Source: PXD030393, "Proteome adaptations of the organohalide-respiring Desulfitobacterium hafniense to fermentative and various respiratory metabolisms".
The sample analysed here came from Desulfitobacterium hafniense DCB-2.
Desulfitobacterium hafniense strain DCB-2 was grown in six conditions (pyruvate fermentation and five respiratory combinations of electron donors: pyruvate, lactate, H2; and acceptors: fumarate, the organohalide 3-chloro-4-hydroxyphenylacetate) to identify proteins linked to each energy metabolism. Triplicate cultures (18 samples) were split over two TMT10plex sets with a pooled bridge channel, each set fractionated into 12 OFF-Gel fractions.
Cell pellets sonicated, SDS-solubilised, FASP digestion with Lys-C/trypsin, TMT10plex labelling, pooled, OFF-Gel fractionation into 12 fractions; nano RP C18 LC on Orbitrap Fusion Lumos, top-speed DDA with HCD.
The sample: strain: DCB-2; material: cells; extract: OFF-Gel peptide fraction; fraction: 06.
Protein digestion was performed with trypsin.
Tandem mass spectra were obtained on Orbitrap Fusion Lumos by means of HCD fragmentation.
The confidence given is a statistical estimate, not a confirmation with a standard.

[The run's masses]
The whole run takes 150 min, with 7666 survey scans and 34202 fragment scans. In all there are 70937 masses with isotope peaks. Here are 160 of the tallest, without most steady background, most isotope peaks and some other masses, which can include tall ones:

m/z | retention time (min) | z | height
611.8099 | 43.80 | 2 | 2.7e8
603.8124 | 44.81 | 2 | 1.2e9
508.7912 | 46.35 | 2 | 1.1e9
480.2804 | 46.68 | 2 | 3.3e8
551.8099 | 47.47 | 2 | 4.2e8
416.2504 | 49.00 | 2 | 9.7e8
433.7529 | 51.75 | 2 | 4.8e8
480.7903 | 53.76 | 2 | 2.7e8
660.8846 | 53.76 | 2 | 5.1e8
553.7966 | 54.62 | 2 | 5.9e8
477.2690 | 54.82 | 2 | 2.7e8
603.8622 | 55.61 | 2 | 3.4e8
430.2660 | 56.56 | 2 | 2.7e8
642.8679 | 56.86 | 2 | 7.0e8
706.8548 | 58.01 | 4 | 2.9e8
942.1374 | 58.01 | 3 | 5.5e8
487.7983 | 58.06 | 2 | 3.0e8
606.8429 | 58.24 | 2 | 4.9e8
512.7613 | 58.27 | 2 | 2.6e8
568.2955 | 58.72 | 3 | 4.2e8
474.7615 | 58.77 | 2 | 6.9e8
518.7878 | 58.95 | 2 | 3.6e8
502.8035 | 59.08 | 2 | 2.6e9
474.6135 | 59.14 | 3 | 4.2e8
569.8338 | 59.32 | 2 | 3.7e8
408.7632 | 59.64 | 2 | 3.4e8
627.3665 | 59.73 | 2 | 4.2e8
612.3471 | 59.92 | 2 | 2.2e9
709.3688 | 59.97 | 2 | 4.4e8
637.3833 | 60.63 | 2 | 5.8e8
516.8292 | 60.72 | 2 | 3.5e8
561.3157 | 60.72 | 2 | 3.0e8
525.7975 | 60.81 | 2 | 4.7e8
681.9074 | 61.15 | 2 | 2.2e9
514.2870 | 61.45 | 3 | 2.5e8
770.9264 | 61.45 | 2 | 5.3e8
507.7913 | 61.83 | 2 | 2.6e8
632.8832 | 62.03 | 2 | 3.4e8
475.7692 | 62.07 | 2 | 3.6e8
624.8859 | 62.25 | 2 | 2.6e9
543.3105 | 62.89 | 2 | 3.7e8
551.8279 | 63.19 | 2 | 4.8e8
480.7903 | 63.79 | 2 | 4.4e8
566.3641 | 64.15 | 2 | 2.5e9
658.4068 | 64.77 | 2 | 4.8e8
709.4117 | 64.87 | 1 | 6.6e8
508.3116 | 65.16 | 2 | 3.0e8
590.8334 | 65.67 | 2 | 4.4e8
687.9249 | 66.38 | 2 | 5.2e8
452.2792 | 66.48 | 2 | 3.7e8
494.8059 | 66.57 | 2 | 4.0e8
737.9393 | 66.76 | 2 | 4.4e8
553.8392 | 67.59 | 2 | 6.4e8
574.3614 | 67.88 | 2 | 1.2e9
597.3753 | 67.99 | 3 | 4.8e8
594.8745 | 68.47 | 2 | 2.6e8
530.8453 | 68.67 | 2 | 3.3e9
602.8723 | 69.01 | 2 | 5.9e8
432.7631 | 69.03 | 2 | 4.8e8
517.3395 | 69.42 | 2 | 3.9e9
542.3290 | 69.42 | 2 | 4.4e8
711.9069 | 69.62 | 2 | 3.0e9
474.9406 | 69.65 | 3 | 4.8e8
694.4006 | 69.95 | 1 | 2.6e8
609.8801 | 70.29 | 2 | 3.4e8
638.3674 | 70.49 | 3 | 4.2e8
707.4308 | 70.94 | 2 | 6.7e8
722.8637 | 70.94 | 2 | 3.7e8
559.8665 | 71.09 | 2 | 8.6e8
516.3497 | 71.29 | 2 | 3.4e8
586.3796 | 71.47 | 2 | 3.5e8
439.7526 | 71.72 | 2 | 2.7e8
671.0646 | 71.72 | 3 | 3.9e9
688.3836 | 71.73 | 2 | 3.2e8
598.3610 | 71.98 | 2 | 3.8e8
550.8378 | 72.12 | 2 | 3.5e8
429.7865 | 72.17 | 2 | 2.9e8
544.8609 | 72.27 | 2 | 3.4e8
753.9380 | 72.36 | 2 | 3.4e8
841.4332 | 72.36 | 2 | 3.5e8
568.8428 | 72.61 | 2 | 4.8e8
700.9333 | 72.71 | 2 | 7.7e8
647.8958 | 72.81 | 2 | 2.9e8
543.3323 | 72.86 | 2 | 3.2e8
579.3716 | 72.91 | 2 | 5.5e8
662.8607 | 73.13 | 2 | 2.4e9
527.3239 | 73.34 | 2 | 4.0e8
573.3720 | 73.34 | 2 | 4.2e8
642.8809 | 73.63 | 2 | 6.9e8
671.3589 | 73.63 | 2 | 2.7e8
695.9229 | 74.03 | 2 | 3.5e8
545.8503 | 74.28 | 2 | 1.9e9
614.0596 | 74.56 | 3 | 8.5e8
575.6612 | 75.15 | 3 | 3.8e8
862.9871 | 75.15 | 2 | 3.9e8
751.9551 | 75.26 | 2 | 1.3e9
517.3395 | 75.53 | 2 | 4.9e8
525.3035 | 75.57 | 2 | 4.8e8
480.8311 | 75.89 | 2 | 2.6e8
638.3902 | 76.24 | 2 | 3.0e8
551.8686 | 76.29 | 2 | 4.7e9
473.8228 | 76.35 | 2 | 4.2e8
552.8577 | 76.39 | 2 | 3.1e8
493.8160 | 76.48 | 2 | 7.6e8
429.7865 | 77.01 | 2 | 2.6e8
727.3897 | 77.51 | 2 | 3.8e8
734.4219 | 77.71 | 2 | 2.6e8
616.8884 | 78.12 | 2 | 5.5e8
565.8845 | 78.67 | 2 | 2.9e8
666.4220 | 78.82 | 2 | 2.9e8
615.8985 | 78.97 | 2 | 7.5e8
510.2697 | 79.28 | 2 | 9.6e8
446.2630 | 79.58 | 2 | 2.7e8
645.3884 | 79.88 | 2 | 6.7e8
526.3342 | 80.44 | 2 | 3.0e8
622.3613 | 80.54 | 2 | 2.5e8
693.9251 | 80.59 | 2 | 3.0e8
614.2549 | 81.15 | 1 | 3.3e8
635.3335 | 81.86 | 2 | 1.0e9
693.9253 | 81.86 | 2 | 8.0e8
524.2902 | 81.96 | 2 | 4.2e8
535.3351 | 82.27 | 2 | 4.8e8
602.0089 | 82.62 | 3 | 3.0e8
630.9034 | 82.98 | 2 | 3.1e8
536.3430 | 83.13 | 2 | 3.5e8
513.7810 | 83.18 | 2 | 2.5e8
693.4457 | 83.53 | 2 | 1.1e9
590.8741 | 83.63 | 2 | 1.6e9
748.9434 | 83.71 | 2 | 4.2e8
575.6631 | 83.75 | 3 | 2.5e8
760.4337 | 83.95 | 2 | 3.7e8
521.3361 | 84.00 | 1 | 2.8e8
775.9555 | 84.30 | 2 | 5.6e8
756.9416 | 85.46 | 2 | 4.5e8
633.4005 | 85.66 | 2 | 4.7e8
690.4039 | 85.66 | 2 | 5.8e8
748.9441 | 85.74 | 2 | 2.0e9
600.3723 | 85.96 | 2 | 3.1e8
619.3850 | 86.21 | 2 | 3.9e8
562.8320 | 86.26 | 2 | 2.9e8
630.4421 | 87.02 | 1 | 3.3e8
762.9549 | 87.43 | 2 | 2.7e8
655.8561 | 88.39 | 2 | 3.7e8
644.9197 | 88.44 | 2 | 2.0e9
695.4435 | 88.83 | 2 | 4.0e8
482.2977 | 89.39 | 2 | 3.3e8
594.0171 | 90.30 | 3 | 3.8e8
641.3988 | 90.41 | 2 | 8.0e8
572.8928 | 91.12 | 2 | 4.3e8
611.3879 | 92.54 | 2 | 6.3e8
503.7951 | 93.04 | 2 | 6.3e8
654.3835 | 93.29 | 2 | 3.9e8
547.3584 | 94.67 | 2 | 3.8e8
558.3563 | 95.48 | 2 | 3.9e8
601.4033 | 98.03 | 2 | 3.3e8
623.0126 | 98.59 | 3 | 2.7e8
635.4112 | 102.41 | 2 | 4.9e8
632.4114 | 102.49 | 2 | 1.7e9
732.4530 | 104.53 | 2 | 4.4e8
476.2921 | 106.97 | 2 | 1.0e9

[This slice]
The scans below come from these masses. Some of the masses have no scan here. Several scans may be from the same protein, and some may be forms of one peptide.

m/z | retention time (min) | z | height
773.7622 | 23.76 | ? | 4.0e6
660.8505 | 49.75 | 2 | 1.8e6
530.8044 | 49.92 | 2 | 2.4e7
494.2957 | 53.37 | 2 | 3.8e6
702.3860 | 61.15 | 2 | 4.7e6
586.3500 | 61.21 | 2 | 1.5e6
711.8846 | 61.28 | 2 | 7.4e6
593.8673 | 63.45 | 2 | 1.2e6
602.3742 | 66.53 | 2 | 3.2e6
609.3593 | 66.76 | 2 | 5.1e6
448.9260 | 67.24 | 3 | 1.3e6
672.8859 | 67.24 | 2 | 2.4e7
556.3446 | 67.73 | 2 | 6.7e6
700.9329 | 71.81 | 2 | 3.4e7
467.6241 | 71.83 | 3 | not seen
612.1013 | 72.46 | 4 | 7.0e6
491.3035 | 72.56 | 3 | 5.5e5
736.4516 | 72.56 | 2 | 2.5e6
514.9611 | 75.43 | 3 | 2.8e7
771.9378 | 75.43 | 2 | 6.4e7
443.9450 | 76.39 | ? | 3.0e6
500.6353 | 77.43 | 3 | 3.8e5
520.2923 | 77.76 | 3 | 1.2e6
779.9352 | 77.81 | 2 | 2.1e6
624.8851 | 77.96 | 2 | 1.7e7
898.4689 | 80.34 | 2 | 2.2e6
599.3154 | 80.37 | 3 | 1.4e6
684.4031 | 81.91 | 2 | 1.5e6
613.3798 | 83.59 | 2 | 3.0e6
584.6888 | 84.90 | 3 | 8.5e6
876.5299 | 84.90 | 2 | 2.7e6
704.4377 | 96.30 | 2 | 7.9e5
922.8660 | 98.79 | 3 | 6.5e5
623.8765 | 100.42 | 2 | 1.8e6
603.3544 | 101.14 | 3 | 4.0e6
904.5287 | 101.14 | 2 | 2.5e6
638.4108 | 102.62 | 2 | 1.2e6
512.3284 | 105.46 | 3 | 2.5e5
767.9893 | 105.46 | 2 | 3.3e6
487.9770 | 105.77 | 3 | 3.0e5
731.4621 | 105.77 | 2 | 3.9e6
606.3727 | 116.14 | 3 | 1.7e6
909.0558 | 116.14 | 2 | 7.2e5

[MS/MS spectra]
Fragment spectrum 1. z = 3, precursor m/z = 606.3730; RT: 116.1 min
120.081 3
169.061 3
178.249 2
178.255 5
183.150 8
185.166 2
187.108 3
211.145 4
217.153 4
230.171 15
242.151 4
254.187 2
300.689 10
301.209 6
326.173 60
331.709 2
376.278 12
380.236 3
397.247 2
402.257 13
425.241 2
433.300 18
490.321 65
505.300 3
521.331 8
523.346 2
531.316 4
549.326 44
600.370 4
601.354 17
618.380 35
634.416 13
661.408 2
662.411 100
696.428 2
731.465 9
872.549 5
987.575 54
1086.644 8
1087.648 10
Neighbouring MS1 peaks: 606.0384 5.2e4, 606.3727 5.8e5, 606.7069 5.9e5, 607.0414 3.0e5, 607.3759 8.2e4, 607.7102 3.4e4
Interpreted peaks: y1+ (376.278) | y2+ (433.300) | y2++ (217.153) | y3+ (490.321) | y4+ (618.380) | y5+ (731.465) | b1+ (301.209) | b2+ (402.257) | b3+ (549.326) | b4+ (662.411) | b6+ (872.549) | b7+ (987.575) | b8+ (1086.644) | y4-NH3+ (601.354) | b3-H2O+ (531.316) | a3+ (521.331) | a4+ (634.416) | p-H2O+++ (600.370) | int. LP-CO (183.150) | int. LP (211.145) | int. IQ (242.151) | int. PLD (326.173) | int. PLDV (425.241) | F immonium (120.081) | cleaved tag (230.171) | b8+ M+1 (1087.648)
Match: (tmt)-ATFLPLDVIQGGK(tmt) (prob. 0.99)
Source protein: Chromosome partition protein Smc (smc, B8FRR8)

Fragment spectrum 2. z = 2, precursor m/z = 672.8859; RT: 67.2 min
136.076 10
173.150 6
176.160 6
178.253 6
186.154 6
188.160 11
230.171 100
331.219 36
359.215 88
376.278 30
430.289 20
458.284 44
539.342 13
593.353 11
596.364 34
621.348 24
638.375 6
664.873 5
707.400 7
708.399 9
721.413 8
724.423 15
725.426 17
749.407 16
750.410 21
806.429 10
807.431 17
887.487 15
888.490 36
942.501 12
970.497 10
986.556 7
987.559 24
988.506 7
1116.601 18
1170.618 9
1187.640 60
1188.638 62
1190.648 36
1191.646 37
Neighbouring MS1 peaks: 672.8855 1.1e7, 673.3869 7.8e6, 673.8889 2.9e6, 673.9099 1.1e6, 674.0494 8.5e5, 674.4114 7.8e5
Interpreted peaks: y1+ (376.278) | y2+ (539.342) | y3+ (596.364) | y4+ (724.423) | y5+ (887.487) | y6+ (986.556) | b1+ (359.215) | b2+ (458.284) | b3+ (621.348) | b4+ (749.407) | b5+ (806.429) | y4-NH3+ (707.400) | a1+ (331.219) | a2+ (430.289) | a3+ (593.353) | a4+ (721.413) | Y immonium (136.076) | cleaved tag (230.171)
Match: (tmt)-EVYQGYK(tmt) (prob. 0.99)
Source protein: Ribosome maturation factor RimP (rimP, B8FR10)

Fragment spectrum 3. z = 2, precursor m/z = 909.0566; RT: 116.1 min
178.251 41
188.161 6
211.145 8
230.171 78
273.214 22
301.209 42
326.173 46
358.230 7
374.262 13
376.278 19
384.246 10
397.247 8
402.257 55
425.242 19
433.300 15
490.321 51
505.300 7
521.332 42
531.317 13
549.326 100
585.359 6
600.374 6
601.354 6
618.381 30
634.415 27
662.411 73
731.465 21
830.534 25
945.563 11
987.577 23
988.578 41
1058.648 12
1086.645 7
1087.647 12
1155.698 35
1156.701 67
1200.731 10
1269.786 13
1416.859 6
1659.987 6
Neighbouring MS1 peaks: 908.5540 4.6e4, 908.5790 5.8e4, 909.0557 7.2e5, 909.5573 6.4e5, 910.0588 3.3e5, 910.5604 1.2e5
Same neutral mass as scan 1, in a different charge state and at about the same time. The peaks in common include scan 1's b4+, b7+, b8+, y1+, y2+, y3+, y4+ and y5+.
Interpreted peaks: y1+ (376.278) | y2+ (433.300) | y3+ (490.321) | y4+ (618.381) | y5+ (731.465) | y6+ (830.534) | y7+ (945.563) | y8+ (1058.648) | y9+ (1155.698) | b1+ (301.209) | b2+ (402.257) | b3+ (549.326) | b4+ (662.411) | b7+ (987.577) | b8+ (1086.645) | y4-H2O+ (600.374) | y4-NH3+ (601.354) | b2-H2O+ (384.246) | b3-H2O+ (531.317) | a1+ (273.214) | a2+ (374.262) | a3+ (521.332) | a4+ (634.415) | int. LP (211.145) | int. PLD (326.173) | int. PLDV (425.242) | cleaved tag (230.171)
Match: (tmt)-ATFLPLDVIQGGK(tmt) (prob. 0.99)
Source protein: Chromosome partition protein Smc (smc, B8FRR8)

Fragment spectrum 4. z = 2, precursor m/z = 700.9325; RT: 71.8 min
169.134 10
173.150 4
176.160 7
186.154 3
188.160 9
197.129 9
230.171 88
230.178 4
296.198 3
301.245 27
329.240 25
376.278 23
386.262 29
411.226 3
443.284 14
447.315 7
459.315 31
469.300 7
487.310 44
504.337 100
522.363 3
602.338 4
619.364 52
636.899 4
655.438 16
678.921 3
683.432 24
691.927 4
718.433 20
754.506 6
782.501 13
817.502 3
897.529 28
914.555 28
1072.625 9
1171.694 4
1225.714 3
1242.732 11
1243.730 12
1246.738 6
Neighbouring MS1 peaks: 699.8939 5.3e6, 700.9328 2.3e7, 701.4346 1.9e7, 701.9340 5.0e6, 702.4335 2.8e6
Interpreted peaks: y1+ (376.278) | y2+ (447.315) | y3+ (504.337) | y4+ (619.364) | y5+ (718.433) | y6+ (817.502) | y7+ (914.555) | y9+ (1072.625) | b1+ (329.240) | b2+ (386.262) | b3+ (487.310) | b5+ (683.432) | b6+ (782.501) | b7+ (897.529) | y4-NH3+ (602.338) | b3-H2O+ (469.300) | a1+ (301.245) | a3+ (459.315) | a5+ (655.438) | a6+ (754.506) | p-H2O++ (691.927) | int. PV-CO (169.134) | int. PV (197.129) | int. PVV (296.198) | int. PVVD (411.226) | cleaved tag (230.171)
Match: (tmt)-VGTPVVDGAK(tmt) (prob. 0.99)
Source protein: Large ribosomal subunit protein bL21 (rplU, B8FUS3)

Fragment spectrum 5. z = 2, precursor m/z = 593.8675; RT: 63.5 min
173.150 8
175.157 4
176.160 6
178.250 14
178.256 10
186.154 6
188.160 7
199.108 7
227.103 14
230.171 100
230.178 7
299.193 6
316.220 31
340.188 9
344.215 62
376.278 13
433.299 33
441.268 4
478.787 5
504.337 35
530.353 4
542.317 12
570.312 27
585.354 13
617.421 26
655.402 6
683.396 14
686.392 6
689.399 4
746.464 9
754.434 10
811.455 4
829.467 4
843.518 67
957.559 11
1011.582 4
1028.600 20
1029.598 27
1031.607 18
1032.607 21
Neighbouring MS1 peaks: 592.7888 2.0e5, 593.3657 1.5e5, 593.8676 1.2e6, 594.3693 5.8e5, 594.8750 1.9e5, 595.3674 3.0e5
Interpreted peaks: y1+ (376.278) | y2+ (433.299) | y3+ (504.337) | y4+ (617.421) | y5+ (746.464) | y6+ (843.518) | b1+ (344.215) | b2+ (441.268) | b3+ (570.312) | b4+ (683.396) | b5+ (754.434) | b6+ (811.455) | a1+ (316.220) | a3+ (542.317) | a4+ (655.402) | p-NH3++ (585.354) | int. PE-CO (199.108) | int. PE (227.103) | int. PEL (340.188) | cleaved tag (230.171)
Match: (tmt)-NPELAGK(tmt) (prob. 0.99)
Source protein: DUF169 domain-containing protein (Dhaf_2252, B8FSS2)

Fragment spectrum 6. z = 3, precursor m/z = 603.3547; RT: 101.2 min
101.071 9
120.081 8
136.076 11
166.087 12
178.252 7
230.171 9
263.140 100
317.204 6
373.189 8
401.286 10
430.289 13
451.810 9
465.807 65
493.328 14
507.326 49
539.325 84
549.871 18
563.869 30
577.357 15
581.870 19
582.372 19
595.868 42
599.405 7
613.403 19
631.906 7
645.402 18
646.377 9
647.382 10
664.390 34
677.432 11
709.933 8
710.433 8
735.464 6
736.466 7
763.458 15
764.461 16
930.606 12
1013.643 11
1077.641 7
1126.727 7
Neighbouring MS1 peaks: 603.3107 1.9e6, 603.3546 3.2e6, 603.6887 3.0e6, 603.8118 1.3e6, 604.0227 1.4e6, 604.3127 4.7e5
Interpreted peaks: y1+ (166.087) | y2+ (263.140) | b3++ (401.286) | b4+ (930.606) | b4++ (465.807) | b5+ (1077.641) | b5++ (539.325) | b6++ (595.868) | b7++ (645.402) | y3-H2O+ (373.189) | b5-CH4SO+ (1013.643) | b6-CH4SO+ (1126.727) | b9-H2O++ (764.461) | Q immonium (101.071) | F immonium (120.081) | cleaved tag (230.171)
Match: (tmt)-K(tmt)TLEM(ox)IVQQPF (prob. 0.99)
Source protein: Small ribosomal subunit protein uS9 (rpsI, B8FW05)

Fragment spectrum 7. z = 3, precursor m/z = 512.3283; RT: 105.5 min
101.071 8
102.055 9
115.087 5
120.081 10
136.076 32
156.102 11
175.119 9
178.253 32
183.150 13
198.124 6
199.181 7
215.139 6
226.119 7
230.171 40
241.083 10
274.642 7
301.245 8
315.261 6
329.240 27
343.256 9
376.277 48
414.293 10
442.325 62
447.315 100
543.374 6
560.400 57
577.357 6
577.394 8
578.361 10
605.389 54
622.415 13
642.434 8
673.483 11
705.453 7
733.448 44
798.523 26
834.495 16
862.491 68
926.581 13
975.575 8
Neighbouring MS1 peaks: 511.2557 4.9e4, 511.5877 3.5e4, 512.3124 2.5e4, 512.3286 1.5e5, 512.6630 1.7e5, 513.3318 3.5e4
Interpreted peaks: y1+ (376.277) | y2+ (447.315) | y3+ (560.400) | y4+ (673.483) | b1+ (329.240) | b2+ (442.325) | b3+ (605.389) | b4+ (733.448) | b5+ (862.491) | b6+ (975.575) | y3-NH3+ (543.374) | a1+ (301.245) | a3+ (577.394) | a4+ (705.453) | a5+ (834.495) | Q immonium (101.071) | E immonium (102.055) | Y immonium (136.076) | cleaved tag (230.171)
Match: (tmt)-VLYQELLAK(tmt) (prob. 0.99)
Source protein: Prokaryotic membrane lipoprotein lipid attachment site profile (Dhaf_0273, B8G0S2)

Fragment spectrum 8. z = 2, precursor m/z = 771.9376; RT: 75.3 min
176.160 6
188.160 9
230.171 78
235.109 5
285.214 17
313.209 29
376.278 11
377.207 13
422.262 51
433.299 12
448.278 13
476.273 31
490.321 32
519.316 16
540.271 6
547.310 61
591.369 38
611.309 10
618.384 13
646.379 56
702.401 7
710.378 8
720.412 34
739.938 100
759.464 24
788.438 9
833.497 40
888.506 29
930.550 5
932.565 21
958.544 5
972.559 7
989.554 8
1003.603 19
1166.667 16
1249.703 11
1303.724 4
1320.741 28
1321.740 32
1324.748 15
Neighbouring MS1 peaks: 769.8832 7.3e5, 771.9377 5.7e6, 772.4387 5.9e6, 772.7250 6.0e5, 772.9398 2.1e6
Interpreted peaks: y1+ (376.278) | y2+ (433.299) | y3+ (490.321) | y4+ (591.369) | y5+ (720.412) | y6+ (833.497) | y7+ (932.565) | y8+ (1003.603) | y9+ (1166.667) | b1+ (377.207) | b2+ (540.271) | b3+ (611.309) | b4+ (710.378) | y5-H2O+ (702.401) | b2-CH4SO+ (476.273) | b3-CH4SO+ (547.310) | b4-CH4SO+ (646.379) | b5-CH4SO+ (759.464) | b6-CH4SO+ (888.506) | b7-CH4SO+ (989.554) | p-CH4SO++ (739.938) | cleaved tag (230.171)
Match: (tmt)-M(ox)YAVIETGGK(tmt) (prob. 0.99)
Source protein: Large ribosomal subunit protein bL21 (rplU, B8FUS3)

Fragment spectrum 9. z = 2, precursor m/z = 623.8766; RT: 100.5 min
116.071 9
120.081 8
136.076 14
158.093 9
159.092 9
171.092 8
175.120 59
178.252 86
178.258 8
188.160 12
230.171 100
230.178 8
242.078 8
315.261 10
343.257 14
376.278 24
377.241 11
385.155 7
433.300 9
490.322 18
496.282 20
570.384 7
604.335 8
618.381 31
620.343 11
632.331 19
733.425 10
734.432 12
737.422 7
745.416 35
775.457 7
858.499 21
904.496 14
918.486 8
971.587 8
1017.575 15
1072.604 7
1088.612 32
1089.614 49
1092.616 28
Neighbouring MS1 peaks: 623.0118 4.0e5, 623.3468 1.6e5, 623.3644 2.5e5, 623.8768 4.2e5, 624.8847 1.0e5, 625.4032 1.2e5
Interpreted peaks: y1+ (175.120) | y6+ (775.457) | y7+ (904.496) | b1+ (343.257) | b3+ (632.331) | b4+ (745.416) | b5+ (858.499) | b6+ (971.587) | y1-NH3+ (158.093) | a1+ (315.261) | a3+ (604.335) | cleaved tag (230.171)
Match: (tmt)-IEC(cam)LLLTR (prob. 0.99)
Source protein: S-adenosylmethionine:tRNA ribosyltransferase-isomerase (queA, B8FQV3)

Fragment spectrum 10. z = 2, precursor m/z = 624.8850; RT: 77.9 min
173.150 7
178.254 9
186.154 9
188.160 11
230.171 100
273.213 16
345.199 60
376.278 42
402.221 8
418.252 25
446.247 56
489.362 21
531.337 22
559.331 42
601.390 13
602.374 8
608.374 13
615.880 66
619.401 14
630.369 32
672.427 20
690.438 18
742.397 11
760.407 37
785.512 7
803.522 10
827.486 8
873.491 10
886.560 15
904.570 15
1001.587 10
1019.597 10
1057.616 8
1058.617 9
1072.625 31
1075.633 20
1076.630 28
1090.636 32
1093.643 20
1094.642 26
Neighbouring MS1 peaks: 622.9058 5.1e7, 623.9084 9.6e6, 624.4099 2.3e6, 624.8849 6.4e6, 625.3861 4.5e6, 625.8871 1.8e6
Interpreted peaks: y1+ (376.278) | y2+ (489.362) | y4+ (690.438) | y5+ (803.522) | y6+ (904.570) | b1+ (345.199) | b2+ (446.247) | b3+ (559.331) | b5+ (760.407) | b6+ (873.491) | y4-H2O+ (672.427) | y5-H2O+ (785.512) | y6-H2O+ (886.560) | b5-H2O+ (742.397) | a2+ (418.252) | a3+ (531.337) | p-H2O++ (615.880) | cleaved tag (230.171)
Match: (tmt)-DTISNLK(tmt) (prob. 0.40); alternatively (tmt)-TDISNLK(tmt) (prob. 0.30)

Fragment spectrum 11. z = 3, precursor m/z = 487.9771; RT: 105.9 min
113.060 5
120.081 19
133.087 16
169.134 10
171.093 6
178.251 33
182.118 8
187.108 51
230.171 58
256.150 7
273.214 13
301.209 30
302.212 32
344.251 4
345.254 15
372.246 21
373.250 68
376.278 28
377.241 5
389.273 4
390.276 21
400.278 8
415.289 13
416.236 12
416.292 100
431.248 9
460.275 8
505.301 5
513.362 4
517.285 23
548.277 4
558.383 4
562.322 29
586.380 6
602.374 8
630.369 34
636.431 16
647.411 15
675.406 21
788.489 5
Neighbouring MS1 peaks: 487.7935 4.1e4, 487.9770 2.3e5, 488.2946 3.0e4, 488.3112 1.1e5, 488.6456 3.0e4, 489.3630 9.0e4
Interpreted peaks: y1+ (376.278) | y3+ (636.431) | b1+ (301.209) | b2+ (416.236) | b3+ (517.285) | b4+ (630.369) | a1+ (273.214) | a4+ (602.374) | F immonium (120.081) | cleaved tag (230.171)
Match: (tmt)-ADTLPVFLK(tmt) (prob. 0.99)
Source protein: Chromosome partition protein Smc (smc, B8FRR8)

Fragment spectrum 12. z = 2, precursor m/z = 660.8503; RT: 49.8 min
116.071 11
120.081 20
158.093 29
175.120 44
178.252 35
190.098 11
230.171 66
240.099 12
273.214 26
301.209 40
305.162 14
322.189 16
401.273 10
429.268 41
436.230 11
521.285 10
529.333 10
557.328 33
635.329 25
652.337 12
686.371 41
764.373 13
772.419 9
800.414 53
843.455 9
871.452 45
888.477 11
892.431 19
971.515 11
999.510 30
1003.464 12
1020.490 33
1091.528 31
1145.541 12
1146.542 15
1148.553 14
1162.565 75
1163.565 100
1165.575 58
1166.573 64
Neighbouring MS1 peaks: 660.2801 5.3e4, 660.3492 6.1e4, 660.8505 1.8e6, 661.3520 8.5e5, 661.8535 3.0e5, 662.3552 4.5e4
Interpreted peaks: y1+ (175.120) | y2+ (322.189) | y4+ (521.285) | y5+ (635.329) | y6+ (764.373) | y7+ (892.431) | y8+ (1020.490) | b1+ (301.209) | b2+ (429.268) | b3+ (557.328) | b4+ (686.371) | b5+ (800.414) | b6+ (871.452) | b7+ (999.510) | y1-NH3+ (158.093) | y2-NH3+ (305.162) | y8-NH3+ (1003.464) | a1+ (273.214) | a2+ (401.273) | a3+ (529.333) | a5+ (772.419) | a6+ (843.455) | a7+ (971.515) | p-NH3++ (652.337) | F immonium (120.081) | cleaved tag (230.171)
Match: (tmt)-AQQENAQFR (prob. 0.99)
Source protein: Chromosome partition protein Smc (smc, B8FRR8)

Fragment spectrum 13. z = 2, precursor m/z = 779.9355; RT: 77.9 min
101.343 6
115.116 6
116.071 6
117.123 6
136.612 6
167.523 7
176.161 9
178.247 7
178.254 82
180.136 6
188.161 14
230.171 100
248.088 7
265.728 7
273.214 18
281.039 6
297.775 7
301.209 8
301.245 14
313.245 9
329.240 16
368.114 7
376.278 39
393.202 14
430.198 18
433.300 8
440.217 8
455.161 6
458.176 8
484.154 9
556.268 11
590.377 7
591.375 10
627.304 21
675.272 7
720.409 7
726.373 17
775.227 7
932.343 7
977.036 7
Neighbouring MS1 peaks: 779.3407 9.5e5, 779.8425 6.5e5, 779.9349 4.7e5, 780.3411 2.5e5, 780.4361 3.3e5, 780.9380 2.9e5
Relative to scan 8, this peptide measures about 16.00 Da heavier. Shared peaks include that scan's y1+, y2+, y4+ and y5+. Moved by the same mass: that scan's b1+ to 393.202, b2+ to 556.268, b3+ to 627.304, b4+ to 726.373.
Interpreted peaks: y1+ (376.278) | y2+ (433.300) | y4+ (591.375) | y5+ (720.409) | b1+ (393.202) | b2+ (556.268) | b3+ (627.304) | b4+ (726.373) | cleaved tag (230.171)
Match: (tmt)-M(diox)YAVIETGGK(tmt) (prob. 0.90)
Source protein: Large ribosomal subunit protein bL21 (rplU, B8FUS3)

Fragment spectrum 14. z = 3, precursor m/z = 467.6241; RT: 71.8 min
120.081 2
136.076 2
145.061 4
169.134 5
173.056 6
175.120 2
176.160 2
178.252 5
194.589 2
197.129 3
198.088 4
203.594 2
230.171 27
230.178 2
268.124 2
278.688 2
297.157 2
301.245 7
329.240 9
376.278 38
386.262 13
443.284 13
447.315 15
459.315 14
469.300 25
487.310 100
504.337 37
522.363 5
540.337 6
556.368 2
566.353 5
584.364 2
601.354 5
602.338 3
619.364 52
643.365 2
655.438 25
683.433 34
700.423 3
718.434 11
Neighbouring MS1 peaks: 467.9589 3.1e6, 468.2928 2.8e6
Same neutral mass as scan 4, in a different charge state and at about the same time. Shared peaks include that scan's b2+, b3+, b5+, y1+, y2+, y3+, y4+ and y5+.
Interpreted peaks: y1+ (376.278) | y2+ (447.315) | y3+ (504.337) | y4+ (619.364) | y5+ (718.434) | b1+ (329.240) | b2+ (386.262) | b3+ (487.310) | b4+ (584.364) | b5+ (683.433) | y4-H2O+ (601.354) | y4-NH3+ (602.338) | y5-H2O+ (700.423) | b3-H2O+ (469.300) | b4-H2O+ (566.353) | a1+ (301.245) | a3+ (459.315) | a4+ (556.368) | a5+ (655.438) | int. DG-CO (145.061) | int. PV-CO (169.134) | int. DG (173.056) | int. PV (197.129) | cleaved tag (230.171)
Match: (tmt)-VGTPVVDGAK(tmt) (prob. 0.99)
Source protein: Large ribosomal subunit protein bL21 (rplU, B8FUS3)

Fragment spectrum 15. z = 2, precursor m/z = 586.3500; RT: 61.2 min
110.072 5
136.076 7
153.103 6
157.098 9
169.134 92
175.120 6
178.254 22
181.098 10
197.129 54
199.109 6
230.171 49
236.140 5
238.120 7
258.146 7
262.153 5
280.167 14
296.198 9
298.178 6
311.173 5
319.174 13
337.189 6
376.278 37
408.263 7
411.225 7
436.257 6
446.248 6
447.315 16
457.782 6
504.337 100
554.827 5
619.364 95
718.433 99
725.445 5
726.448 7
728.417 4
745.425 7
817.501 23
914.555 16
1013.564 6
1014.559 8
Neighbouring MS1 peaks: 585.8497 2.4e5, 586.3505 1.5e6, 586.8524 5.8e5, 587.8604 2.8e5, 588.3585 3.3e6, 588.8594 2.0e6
Relative to scan 4, the neutral mass is about 229.16 Da lighter. Recurring here: that scan's y1+, y2+, y3+, y4+, y5+, y6+ and y7+. Shifted by that mass: that scan's b2+ to 157.098, b3+ to 258.146.
Interpreted peaks: y1+ (376.278) | y2+ (447.315) | y3+ (504.337) | y4+ (619.364) | y5+ (718.433) | y6+ (817.501) | y7+ (914.555) | y7++ (457.782) | b2+ (157.098) | b3+ (258.146) | b4-H2O+ (337.189) | b5-H2O+ (436.257) | int. PV-CO (169.134) | int. TP-H2O (181.098) | int. PV (197.129) | int. TP (199.109) | int. TPV-H2O (280.167) | int. PVV (296.198) | int. TPV (298.178) | int. PVVD (411.225) | cleaved tag (230.171)
Match: VGTPVVDGAK(tmt) (prob. 0.99)
Source protein: Large ribosomal subunit protein bL21 (rplU, B8FUS3)

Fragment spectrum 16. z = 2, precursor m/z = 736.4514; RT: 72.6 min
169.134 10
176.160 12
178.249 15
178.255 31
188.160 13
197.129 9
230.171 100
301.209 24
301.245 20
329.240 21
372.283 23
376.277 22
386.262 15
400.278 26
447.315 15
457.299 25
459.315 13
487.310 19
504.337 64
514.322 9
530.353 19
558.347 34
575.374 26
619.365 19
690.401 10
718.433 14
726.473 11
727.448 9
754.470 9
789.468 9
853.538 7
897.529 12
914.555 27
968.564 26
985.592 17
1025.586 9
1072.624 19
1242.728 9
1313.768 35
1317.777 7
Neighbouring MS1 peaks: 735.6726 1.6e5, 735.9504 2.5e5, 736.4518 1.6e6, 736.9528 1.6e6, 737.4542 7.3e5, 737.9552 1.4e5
Relative to scan 14, this peptide measures about 71.04 Da heavier. Shared peaks include that scan's b1+, b2+ and b3+. Moved by the same mass: that scan's y1+ to 447.315 (y2+ here), y3+ to 575.374 (y4+ here), y4+ to 690.401 (y5+ here), y5+ to 789.468 (y6+ here).
Interpreted peaks: y2+ (447.315) | y4+ (575.374) | y5+ (690.401) | y6+ (789.468) | y8+ (985.592) | b1+ (329.240) | b2+ (386.262) | b3+ (487.310) | b7+ (897.529) | b9+ (1025.586) | y4-NH3+ (558.347) | y8-NH3+ (968.564) | a1+ (301.245) | a3+ (459.315) | p-H2O++ (727.448) | cleaved tag (230.171)
Match: (tmt)-VGTPVVDGAK(tmt)A (prob. 0.98)
Source protein: Large ribosomal subunit protein bL21 (rplU, B8FUS3)

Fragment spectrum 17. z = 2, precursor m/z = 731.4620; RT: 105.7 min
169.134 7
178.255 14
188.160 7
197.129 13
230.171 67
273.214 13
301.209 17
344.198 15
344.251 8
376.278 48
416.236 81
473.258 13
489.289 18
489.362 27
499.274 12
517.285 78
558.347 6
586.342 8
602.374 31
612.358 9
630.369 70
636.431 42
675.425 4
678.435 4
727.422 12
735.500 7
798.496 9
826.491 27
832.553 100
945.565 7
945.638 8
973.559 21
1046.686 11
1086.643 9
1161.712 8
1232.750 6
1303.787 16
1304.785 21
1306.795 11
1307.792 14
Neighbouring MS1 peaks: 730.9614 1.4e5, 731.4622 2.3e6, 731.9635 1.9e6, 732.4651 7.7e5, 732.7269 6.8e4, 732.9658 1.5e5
Same neutral mass as scan 11, in a different charge state and at about the same time. The peaks in common include that scan's b1+, b2+, b3+, b4+, y1+ and y3+.
Interpreted peaks: y1+ (376.278) | y2+ (489.362) | y3+ (636.431) | y4+ (735.500) | y5+ (832.553) | y6+ (945.638) | y7+ (1046.686) | y8+ (1161.712) | b1+ (301.209) | b2+ (416.236) | b3+ (517.285) | b4+ (630.369) | b5+ (727.422) | b6+ (826.491) | b7+ (973.559) | b8+ (1086.643) | b3-H2O+ (499.274) | b4-H2O+ (612.358) | a1+ (273.214) | a3+ (489.289) | a4+ (602.374) | a6+ (798.496) | a7+ (945.565) | int. PV-CO (169.134) | int. PV (197.129) | int. PVF (344.198) | cleaved tag (230.171)
Match: (tmt)-ADTLPVFLK(tmt) (prob. 0.99)
Source protein: Chromosome partition protein Smc (smc, B8FRR8)

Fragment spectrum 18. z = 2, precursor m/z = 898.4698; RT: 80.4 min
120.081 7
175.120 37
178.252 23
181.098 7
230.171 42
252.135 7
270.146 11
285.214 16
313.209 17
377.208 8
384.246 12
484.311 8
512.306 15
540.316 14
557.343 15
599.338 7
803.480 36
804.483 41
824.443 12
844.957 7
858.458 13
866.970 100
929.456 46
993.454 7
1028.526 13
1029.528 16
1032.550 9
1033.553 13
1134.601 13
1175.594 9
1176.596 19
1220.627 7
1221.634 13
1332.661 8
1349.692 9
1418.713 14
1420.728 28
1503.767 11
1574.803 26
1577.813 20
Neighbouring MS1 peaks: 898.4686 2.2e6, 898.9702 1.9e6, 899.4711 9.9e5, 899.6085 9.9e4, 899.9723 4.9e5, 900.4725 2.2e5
Interpreted peaks: y1+ (175.120) | y5+ (557.343) | y7+ (803.480) | y9+ (1032.550) | y11+ (1220.627) | b1+ (377.208) | b7+ (993.454) | y5-NH3+ (540.316) | b2-CH4SO+ (384.246) | b3-CH4SO+ (512.306) | b4-CH4SO+ (599.338) | b7-CH4SO+ (929.456) | b8-CH4SO+ (1028.526) | b9-CH4SO+ (1175.594) | F immonium (120.081) | cleaved tag (230.171) | b8-CH4SO+ M+1 (1029.528)
Match: (tmt)-M(ox)AQSTNDVFPTAIR (prob. 0.85)
Source protein: Aspartate ammonia-lyase (Dhaf_4355, B8FVF8)

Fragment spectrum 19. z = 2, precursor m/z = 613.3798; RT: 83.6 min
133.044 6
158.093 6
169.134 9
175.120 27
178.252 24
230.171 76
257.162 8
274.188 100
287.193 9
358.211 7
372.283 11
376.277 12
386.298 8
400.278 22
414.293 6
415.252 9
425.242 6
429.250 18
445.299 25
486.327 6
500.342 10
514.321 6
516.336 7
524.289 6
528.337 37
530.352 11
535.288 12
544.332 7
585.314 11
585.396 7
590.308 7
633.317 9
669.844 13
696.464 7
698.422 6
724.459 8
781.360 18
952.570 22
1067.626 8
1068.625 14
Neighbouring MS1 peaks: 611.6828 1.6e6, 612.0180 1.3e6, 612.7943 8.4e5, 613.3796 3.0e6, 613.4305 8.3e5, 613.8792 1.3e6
Interpreted peaks: y1+ (175.120) | y2+ (274.188) | y6+ (698.422) | b1+ (287.193) | b2+ (400.278) | b3+ (528.337) | b5+ (724.459) | b7+ (952.570) | y1-NH3+ (158.093) | y2-NH3+ (257.162) | a2+ (372.283) | a3+ (500.342) | a5+ (696.464) | int. PVID (425.242) | cleaved tag (230.171)
Match: (tmt)-GLQPVIDVR (prob. 0.99)
Source protein: SAM-dependent methyltransferase (Dhaf_4215, B8FTY0)

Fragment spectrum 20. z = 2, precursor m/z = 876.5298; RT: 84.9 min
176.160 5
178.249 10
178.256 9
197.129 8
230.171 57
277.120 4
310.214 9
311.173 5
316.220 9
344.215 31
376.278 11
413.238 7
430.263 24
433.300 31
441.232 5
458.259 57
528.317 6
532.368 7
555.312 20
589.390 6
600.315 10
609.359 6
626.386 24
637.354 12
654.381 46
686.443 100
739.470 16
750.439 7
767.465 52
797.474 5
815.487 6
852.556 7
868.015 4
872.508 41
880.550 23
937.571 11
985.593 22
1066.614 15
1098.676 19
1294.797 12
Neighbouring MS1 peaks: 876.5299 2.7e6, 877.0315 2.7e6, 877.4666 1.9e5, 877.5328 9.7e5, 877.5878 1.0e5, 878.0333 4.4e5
Interpreted peaks: y1+ (376.278) | y2+ (433.300) | y3+ (532.368) | y4+ (589.390) | y5+ (686.443) | y6+ (815.487) | y7+ (872.508) | y8+ (985.593) | y9+ (1098.676) | y11+ (1294.797) | b1+ (344.215) | b2+ (458.259) | b3+ (555.312) | b4+ (654.381) | b5+ (767.465) | b6+ (880.550) | b7+ (937.571) | b8+ (1066.614) | y6-H2O+ (797.474) | b2-NH3+ (441.232) | b4-NH3+ (637.354) | b5-NH3+ (750.439) | a1+ (316.220) | a2+ (430.263) | a4+ (626.386) | a5+ (739.470) | a6+ (852.556) | p-NH3++ (868.015) | int. PV (197.129) | int. PVL (310.214) | int. NPV (311.173) | int. PVLIGE (609.359) | cleaved tag (230.171)
Match: (tmt)-NNPVLIGEPGVGK(tmt) (prob. 0.99)
Source protein: ATPase AAA-2 domain protein (Dhaf_0389, B8G1T3)

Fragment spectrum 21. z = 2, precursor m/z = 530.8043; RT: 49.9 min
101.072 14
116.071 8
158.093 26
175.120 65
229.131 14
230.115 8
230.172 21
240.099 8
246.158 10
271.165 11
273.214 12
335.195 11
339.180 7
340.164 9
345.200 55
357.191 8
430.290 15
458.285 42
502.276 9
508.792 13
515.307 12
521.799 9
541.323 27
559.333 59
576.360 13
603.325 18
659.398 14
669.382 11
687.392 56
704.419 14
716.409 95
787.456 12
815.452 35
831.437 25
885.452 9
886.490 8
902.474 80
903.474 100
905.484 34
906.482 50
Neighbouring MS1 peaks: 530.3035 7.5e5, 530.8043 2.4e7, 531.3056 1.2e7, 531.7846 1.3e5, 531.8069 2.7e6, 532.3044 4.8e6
Interpreted peaks: y1+ (175.120) | y2+ (246.158) | y4+ (502.276) | y5+ (603.325) | y6+ (716.409) | b1+ (345.200) | b2+ (458.285) | b3+ (559.333) | b4+ (687.392) | b5+ (815.452) | b6+ (886.490) | y1-NH3+ (158.093) | y2-NH3+ (229.131) | y3-NH3+ (357.191) | b3-H2O+ (541.323) | b4-H2O+ (669.382) | a2+ (430.290) | a4+ (659.398) | a5+ (787.456) | p-H2O++ (521.799) | int. TQ (230.115) | Q immonium (101.072) | cleaved tag (230.172)
Match: (tmt)-DLTQQAR (prob. 0.99)
Source protein: ATPase AAA-2 domain protein (Dhaf_0389, B8G1T3)

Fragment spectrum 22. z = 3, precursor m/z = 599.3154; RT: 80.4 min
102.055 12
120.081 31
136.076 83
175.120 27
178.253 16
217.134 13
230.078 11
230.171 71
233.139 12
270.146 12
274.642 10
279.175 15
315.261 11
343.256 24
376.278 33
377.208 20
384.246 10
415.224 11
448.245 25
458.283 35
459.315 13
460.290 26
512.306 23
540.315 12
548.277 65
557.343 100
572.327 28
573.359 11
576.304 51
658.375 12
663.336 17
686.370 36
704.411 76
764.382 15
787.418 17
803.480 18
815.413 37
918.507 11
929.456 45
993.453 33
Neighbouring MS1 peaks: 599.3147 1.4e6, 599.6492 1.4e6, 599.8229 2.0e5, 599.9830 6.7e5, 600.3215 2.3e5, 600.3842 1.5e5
Same neutral mass as scan 18, in a different charge state and at about the same time. Recurring here: scan 18's b1+, b7+, y1+, y5+ and y7+.
Interpreted peaks: y1+ (175.120) | y4+ (460.290) | y5+ (557.343) | y5++ (279.175) | y6+ (704.411) | y7+ (803.480) | y8+ (918.507) | b1+ (377.208) | b2+ (448.245) | b3+ (576.304) | b4+ (663.336) | b5+ (764.382) | b7+ (993.453) | y5-NH3+ (540.315) | b2-CH4SO+ (384.246) | b3-CH4SO+ (512.306) | b7-CH4SO+ (929.456) | int. ND (230.078) | int. PTA (270.146) | F immonium (120.081) | cleaved tag (230.171)
Match: (tmt)-M(ox)AQSTNDVFPTAIR (prob. 0.99)
Source protein: Aspartate ammonia-lyase (Dhaf_4355, B8FVF8)

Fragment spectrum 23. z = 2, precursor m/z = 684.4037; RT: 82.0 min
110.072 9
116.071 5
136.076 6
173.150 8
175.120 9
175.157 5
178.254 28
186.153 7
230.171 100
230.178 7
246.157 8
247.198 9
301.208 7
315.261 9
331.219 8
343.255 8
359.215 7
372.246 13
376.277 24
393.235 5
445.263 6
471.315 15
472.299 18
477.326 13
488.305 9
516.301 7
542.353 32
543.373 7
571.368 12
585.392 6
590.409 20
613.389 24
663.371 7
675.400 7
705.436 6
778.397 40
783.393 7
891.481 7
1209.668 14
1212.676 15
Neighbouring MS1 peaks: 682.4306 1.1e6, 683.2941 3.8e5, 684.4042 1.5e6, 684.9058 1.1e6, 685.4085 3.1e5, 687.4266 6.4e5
Interpreted peaks: y1+ (376.277) | y2+ (477.326) | y3+ (590.409) | y4+ (705.436) | b1+ (331.219) | b2+ (445.263) | b3+ (516.301) | b4+ (663.371) | b5+ (778.397) | b6+ (891.481) | a3+ (488.305) | p-H2O++ (675.400) | cleaved tag (230.171)
Match: (tmt)-TNAFDITK(tmt) (prob. 0.99)
Source protein: Nudix hydrolase domain-containing protein (Dhaf_3823, B8FRS9)

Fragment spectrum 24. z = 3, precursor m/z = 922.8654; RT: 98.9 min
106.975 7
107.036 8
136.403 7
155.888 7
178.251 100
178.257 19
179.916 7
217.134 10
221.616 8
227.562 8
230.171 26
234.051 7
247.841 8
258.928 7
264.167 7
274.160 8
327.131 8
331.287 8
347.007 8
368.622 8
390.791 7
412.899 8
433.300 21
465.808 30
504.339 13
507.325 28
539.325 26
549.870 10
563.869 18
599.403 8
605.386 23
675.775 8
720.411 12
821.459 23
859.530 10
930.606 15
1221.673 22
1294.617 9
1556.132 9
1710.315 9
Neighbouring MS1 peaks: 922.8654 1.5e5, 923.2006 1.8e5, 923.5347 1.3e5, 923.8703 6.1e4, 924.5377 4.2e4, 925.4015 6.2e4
Against scan 6, the neutral mass is about 958.53 Da heavier. Recurring here: scan 6's b4+, b4++ and b5++. Moved by the same mass: that scan's y2+ to 1221.673 (y10+ here).
Interpreted peaks: y2+ (433.300) | y3+ (504.339) | y4+ (605.386) | y5+ (720.411) | y6+ (821.459) | y10+ (1221.673) | b4+ (930.606) | b4++ (465.808) | b5++ (539.325) | cleaved tag (230.171)
Match: (tmt)-K(tmt)TLEM(ox)IVQQPFGVTDTAGK(tmt) (prob. 0.90)
Source protein: Small ribosomal subunit protein uS9 (rpsI, B8FW05)

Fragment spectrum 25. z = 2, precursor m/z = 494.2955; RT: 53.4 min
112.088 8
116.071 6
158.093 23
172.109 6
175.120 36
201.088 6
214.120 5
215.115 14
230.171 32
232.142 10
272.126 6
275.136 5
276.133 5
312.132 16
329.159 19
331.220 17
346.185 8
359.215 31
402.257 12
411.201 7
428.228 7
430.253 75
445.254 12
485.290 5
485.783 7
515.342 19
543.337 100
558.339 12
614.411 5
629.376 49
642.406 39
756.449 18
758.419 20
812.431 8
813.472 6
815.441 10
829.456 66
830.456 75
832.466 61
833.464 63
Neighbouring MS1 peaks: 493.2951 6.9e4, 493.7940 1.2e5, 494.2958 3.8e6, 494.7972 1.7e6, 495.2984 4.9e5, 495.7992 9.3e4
Interpreted peaks: y1+ (175.120) | y2+ (232.142) | y3+ (346.185) | y4+ (445.254) | y5+ (558.339) | y6+ (629.376) | b1+ (359.215) | b2+ (430.253) | b3+ (543.337) | b4+ (642.406) | b5+ (756.449) | b6+ (813.472) | y1-NH3+ (158.093) | y2-NH3+ (215.115) | y3-NH3+ (329.159) | y4-NH3+ (428.228) | a1+ (331.220) | a2+ (402.257) | a3+ (515.342) | a4+ (614.411) | p-H2O++ (485.290) | p-NH3++ (485.783) | int. VN (214.120) | R-NH3 immonium (112.088) | cleaved tag (230.171)
Match: (tmt)-EAIVNGR (prob. 0.99)
Source protein: Aspartate ammonia-lyase (Dhaf_4355, B8FVF8)

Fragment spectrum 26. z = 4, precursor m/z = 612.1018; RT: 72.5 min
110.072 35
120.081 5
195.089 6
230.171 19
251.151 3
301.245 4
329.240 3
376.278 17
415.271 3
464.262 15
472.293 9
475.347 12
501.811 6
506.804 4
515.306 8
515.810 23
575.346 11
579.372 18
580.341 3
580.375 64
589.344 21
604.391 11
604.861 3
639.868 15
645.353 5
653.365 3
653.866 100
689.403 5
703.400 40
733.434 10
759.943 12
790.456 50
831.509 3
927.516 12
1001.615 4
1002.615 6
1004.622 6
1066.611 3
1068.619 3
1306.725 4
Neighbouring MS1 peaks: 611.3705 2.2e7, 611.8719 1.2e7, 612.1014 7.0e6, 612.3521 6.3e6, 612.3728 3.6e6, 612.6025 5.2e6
Interpreted peaks: y1+ (376.278) | y2+ (475.347) | y3+ (604.391) | y4+ (733.434) | y5+ (790.456) | y6+ (927.516) | y6++ (464.262) | b4++ (415.271) | b5++ (472.293) | b6++ (515.810) | b7++ (589.344) | b8+ (1306.725) | b8++ (653.866) | b9++ (703.400) | b10++ (759.943) | b6-H2O++ (506.804) | b7-H2O++ (580.341) | b8-NH3++ (645.353) | int. HG (195.089) | int. LH (251.151) | H immonium (110.072) | F immonium (120.081) | cleaved tag (230.171)
Match: (tmt)-K(tmt)GNANSFEVLHGEEVK(tmt) (prob. 0.99)
Source protein: Ubiquitin-associated-domain-containing protein (Dhaf_2232, B8FSQ4)

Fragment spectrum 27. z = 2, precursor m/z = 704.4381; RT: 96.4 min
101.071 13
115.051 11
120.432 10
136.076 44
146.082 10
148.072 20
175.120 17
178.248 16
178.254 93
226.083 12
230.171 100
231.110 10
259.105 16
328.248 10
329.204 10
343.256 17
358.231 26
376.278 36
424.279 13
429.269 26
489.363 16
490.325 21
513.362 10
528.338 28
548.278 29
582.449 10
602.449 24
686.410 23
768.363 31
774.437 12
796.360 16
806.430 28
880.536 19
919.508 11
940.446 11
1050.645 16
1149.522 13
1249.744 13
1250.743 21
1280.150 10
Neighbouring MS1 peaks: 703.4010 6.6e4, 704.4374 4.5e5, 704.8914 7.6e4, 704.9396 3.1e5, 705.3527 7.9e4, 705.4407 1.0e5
Interpreted peaks: y1+ (376.278) | y2+ (489.363) | y3+ (602.449) | y5+ (880.536) | y7+ (1050.645) | b1+ (358.231) | b2+ (429.269) | b3+ (528.338) | b5+ (806.430) | b6+ (919.508) | Q immonium (101.071) | Y immonium (136.076) | cleaved tag (230.171)
Match: (tmt)-QAVYDLLK(tmt) (prob. 0.99)
Source protein: UPF0122 protein Dhaf_3762 (Dhaf_3762, B8FRL8)

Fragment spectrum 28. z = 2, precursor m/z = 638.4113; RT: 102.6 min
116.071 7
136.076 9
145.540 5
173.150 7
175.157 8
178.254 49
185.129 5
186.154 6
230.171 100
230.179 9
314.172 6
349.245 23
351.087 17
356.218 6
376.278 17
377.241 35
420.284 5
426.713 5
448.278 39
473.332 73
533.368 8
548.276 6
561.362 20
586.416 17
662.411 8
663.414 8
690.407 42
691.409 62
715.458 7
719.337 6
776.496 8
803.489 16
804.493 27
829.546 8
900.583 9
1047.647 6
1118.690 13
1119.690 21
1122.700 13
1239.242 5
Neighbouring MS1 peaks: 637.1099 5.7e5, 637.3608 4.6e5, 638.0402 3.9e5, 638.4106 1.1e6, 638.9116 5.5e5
Interpreted peaks: y1+ (376.278) | y2+ (473.332) | y3+ (586.416) | y4+ (715.458) | b1+ (377.241) | b2+ (448.278) | b3+ (561.362) | b4+ (690.407) | b5+ (803.489) | a1+ (349.245) | a2+ (420.284) | a3+ (533.368) | a4+ (662.411) | int. AL (185.129) | int. ALE (314.172) | int. LEL (356.218) | cleaved tag (230.171)
Match: (tmt)-FALELPK(tmt) (prob. 0.99)
Source protein: DUF169 domain-containing protein (Dhaf_2252, B8FSS2)

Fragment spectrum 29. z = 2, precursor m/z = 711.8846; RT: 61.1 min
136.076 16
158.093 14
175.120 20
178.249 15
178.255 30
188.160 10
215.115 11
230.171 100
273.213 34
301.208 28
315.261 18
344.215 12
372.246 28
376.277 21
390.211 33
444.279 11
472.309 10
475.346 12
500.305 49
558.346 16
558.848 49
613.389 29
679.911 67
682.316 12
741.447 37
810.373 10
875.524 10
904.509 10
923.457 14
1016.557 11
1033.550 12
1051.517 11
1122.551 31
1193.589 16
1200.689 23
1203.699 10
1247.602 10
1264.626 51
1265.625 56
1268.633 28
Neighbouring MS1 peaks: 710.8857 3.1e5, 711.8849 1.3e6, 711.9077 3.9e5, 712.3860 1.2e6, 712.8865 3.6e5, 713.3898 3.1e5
Interpreted peaks: y1+ (175.120) | y4+ (390.211) | y6+ (682.316) | y7+ (810.373) | y8+ (923.457) | y9+ (1051.517) | y10+ (1122.551) | b1+ (301.208) | b2+ (372.246) | b3+ (500.305) | b4+ (613.389) | b5+ (741.447) | b6+ (904.509) | b7+ (1033.550) | y1-NH3+ (158.093) | y2-NH3+ (215.115) | a1+ (273.213) | a3+ (472.309) | Y immonium (136.076) | cleaved tag (230.171)
Match: (tmt)-AAQLQYQ(deam)GTGR (prob. 0.99)
Source protein: Small ribosomal subunit protein uS9 (rpsI, B8FW05)

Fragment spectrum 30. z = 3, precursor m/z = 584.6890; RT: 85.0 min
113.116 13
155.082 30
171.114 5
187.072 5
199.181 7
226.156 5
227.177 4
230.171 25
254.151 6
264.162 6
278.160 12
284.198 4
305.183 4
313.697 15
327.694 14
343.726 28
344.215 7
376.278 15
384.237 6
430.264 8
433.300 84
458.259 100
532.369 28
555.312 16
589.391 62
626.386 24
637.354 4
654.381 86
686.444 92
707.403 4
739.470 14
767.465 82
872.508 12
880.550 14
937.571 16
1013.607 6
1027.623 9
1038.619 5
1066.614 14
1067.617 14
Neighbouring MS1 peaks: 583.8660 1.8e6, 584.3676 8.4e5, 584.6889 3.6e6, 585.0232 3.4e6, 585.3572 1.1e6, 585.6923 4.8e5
The same neutral mass as scan 20, at another charge and at about the same time. Shared peaks include that scan's b7+, b8+, y1+, y2+, y3+, y4+, y5+ and y7+.
Interpreted peaks: y1+ (376.278) | y2+ (433.300) | y3+ (532.369) | y4+ (589.391) | y5+ (686.444) | y5++ (343.726) | y7+ (872.508) | b1+ (344.215) | b2+ (458.259) | b3+ (555.312) | b4+ (654.381) | b5+ (767.465) | b6+ (880.550) | b7+ (937.571) | b8+ (1066.614) | b4-NH3+ (637.354) | a2+ (430.264) | a4+ (626.386) | a5+ (739.470) | a8+ (1038.619) | int. PG (155.082) | int. IG (171.114) | int. GE (187.072) | int. LI-CO (199.181) | int. LI (227.177) | int. PGV (254.151) | int. LIG (284.198) | cleaved tag (230.171) | b8+ M+1 (1067.617)
Match: (tmt)-NNPVLIGEPGVGK(tmt) (prob. 0.99)
Source protein: ATPase AAA-2 domain protein (Dhaf_0389, B8G1T3)

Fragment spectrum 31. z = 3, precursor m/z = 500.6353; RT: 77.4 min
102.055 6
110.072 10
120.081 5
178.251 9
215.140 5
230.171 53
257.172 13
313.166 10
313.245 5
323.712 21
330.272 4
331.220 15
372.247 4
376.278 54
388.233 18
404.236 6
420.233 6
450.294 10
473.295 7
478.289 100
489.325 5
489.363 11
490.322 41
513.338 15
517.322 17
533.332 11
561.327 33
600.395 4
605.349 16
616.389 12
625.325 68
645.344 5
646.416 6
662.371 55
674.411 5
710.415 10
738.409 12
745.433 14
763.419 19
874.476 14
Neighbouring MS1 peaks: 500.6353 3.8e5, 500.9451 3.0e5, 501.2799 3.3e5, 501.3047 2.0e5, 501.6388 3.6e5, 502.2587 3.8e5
Interpreted peaks: y1+ (376.278) | y2+ (513.338) | y2++ (257.172) | b2+ (404.236) | b3+ (517.322) | b4+ (616.389) | b5+ (745.433) | b6+ (874.476) | a3+ (489.325) | E immonium (102.055) | H immonium (110.072) | cleaved tag (230.171)
Match: (tmt)-SSLVEELHK(tmt) (prob. 0.99)
Source protein: FAD-dependent pyridine nucleotide-disulphide oxidoreductase (Dhaf_0860, B8FX37)

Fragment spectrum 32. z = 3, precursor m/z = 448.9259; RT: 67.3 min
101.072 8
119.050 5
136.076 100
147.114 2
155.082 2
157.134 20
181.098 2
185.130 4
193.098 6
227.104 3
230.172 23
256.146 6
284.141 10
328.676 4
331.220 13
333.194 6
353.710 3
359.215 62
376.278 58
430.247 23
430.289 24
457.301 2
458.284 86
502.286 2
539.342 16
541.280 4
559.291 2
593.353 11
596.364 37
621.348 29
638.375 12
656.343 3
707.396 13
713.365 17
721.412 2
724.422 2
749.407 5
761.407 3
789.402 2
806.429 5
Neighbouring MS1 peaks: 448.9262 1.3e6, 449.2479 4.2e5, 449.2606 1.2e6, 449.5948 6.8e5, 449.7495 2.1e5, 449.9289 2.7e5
Same neutral mass as scan 2, in a different charge state and at about the same time. Shared peaks include scan 2's b2+, b3+, b4+, b5+, y1+, y2+, y3+ and y4+.
Interpreted peaks: y1+ (376.278) | y2+ (539.342) | y3+ (596.364) | y4+ (724.422) | b1+ (359.215) | b2+ (458.284) | b3+ (621.348) | b4+ (749.407) | b5+ (806.429) | y4-NH3+ (707.396) | b5-NH3+ (789.402) | a1+ (331.220) | a2+ (430.289) | a3+ (593.353) | a4+ (721.412) | Q immonium (101.072) | Y immonium (136.076) | cleaved tag (230.172)
Match: (tmt)-EVYQGYK(tmt) (prob. 0.99)
Source protein: Ribosome maturation factor RimP (rimP, B8FR10)

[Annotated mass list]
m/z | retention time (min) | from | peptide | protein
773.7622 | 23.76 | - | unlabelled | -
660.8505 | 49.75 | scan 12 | (tmt)-AQQENAQFR | smc
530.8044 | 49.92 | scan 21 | (tmt)-DLTQQAR | ATPase AAA-2 domain protein (B8G1T3)
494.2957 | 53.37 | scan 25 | (tmt)-EAIVNGR | Aspartate ammonia-lyase (B8FVF8)
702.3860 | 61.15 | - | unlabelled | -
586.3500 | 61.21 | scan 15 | VGTPVVDGAK(tmt) | rplU
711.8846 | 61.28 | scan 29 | (tmt)-AAQLQYQ(deam)GTGR | rpsI
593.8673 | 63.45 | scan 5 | (tmt)-NPELAGK(tmt) | DUF169 domain-containing protein (B8FSS2)
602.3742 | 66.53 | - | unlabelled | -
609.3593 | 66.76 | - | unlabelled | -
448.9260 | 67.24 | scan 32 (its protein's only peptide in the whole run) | (tmt)-EVYQGYK(tmt) | rimP (rests on one peptide)
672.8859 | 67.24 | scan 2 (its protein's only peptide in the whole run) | (tmt)-EVYQGYK(tmt) | rimP (rests on one peptide)
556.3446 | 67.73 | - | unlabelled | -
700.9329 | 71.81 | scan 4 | (tmt)-VGTPVVDGAK(tmt) | rplU
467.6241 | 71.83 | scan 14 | (tmt)-VGTPVVDGAK(tmt) | rplU
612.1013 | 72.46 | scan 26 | (tmt)-K(tmt)GNANSFEVLHGEEVK(tmt) | Ubiquitin-associated-domain-containing protein (B8FSQ4)
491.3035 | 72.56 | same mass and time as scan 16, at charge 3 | (tmt)-VGTPVVDGAK(tmt)A | rplU
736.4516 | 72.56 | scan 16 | (tmt)-VGTPVVDGAK(tmt)A | rplU
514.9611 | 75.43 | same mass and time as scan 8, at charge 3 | (tmt)-M(ox)YAVIETGGK(tmt) | rplU
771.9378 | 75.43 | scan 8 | (tmt)-M(ox)YAVIETGGK(tmt) | rplU
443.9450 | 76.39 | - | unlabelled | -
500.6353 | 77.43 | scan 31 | (tmt)-SSLVEELHK(tmt) | FAD-dependent pyridine nucleotide-disulphide oxidoreductase (B8FX37)
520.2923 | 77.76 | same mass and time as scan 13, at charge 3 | (tmt)-M(diox)YAVIETGGK(tmt) | rplU
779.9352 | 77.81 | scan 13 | (tmt)-M(diox)YAVIETGGK(tmt) | rplU
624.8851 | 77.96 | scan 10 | (tmt)-DTISNLK(tmt) (only a guess) | -
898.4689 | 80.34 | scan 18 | (tmt)-M(ox)AQSTNDVFPTAIR | Aspartate ammonia-lyase (B8FVF8)
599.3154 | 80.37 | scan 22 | (tmt)-M(ox)AQSTNDVFPTAIR | Aspartate ammonia-lyase (B8FVF8)
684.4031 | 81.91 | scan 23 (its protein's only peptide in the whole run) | (tmt)-TNAFDITK(tmt) | Nudix hydrolase domain-containing protein (B8FRS9) (rests on one peptide)
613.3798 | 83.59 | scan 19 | (tmt)-GLQPVIDVR | SAM-dependent methyltransferase (B8FTY0)
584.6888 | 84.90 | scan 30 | (tmt)-NNPVLIGEPGVGK(tmt) | ATPase AAA-2 domain protein (B8G1T3)
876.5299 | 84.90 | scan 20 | (tmt)-NNPVLIGEPGVGK(tmt) | ATPase AAA-2 domain protein (B8G1T3)
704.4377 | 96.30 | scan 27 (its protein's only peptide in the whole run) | (tmt)-QAVYDLLK(tmt) | UPF0122 protein Dhaf_3762 (B8FRL8) (rests on one peptide)
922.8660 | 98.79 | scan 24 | (tmt)-K(tmt)TLEM(ox)IVQQPFGVTDTAGK(tmt) | rpsI
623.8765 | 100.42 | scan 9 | (tmt)-IEC(cam)LLLTR | queA
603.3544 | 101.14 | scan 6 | (tmt)-K(tmt)TLEM(ox)IVQQPF | rpsI
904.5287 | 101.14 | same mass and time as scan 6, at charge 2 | (tmt)-K(tmt)TLEM(ox)IVQQPF | rpsI
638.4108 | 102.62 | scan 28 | (tmt)-FALELPK(tmt) | DUF169 domain-containing protein (B8FSS2)
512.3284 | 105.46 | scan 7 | (tmt)-VLYQELLAK(tmt) | Prokaryotic membrane lipoprotein lipid attachment site profile (B8G0S2)
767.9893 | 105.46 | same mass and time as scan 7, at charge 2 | (tmt)-VLYQELLAK(tmt) | Prokaryotic membrane lipoprotein lipid attachment site profile (B8G0S2)
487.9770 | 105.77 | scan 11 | (tmt)-ADTLPVFLK(tmt) | smc
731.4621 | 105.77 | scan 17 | (tmt)-ADTLPVFLK(tmt) | smc
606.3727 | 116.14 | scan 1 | (tmt)-ATFLPLDVIQGGK(tmt) | smc
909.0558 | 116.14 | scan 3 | (tmt)-ATFLPLDVIQGGK(tmt) | smc

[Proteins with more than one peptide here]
- Scans 1, 3, 11, 12 and 17: 3 peptides of Chromosome partition protein Smc (smc, B8FRR8). These scans cover residues 4-12, 467-475 and 585-597 of its 1198 residues.
- Scans 4, 8, 13, 14, 15 and 16: 3 peptides of Large ribosomal subunit protein bL21 (rplU, B8FUS3). These scans cover residues 1-10 and 49-59 of its 103 residues.
- Scans 5 and 28: 2 peptides of DUF169 domain-containing protein (Dhaf_2252, B8FSS2). These scans cover residues 98-111 of its 238 residues.
- Scans 6, 24 and 29: 3 peptides of Small ribosomal subunit protein uS9 (rpsI, B8FW05). These scans cover residues 2-12 and 43-61 of its 131 residues.
- Scans 18, 22 and 25: 2 peptides of Aspartate ammonia-lyase (Dhaf_4355, B8FVF8). These scans cover residues 133-146 and 423-429 of its 474 residues.
- Scans 20, 21 and 30: 2 peptides of ATPase AAA-2 domain protein (Dhaf_0389, B8G1T3). These scans cover residues 177-183 and 210-222 of its 826 residues.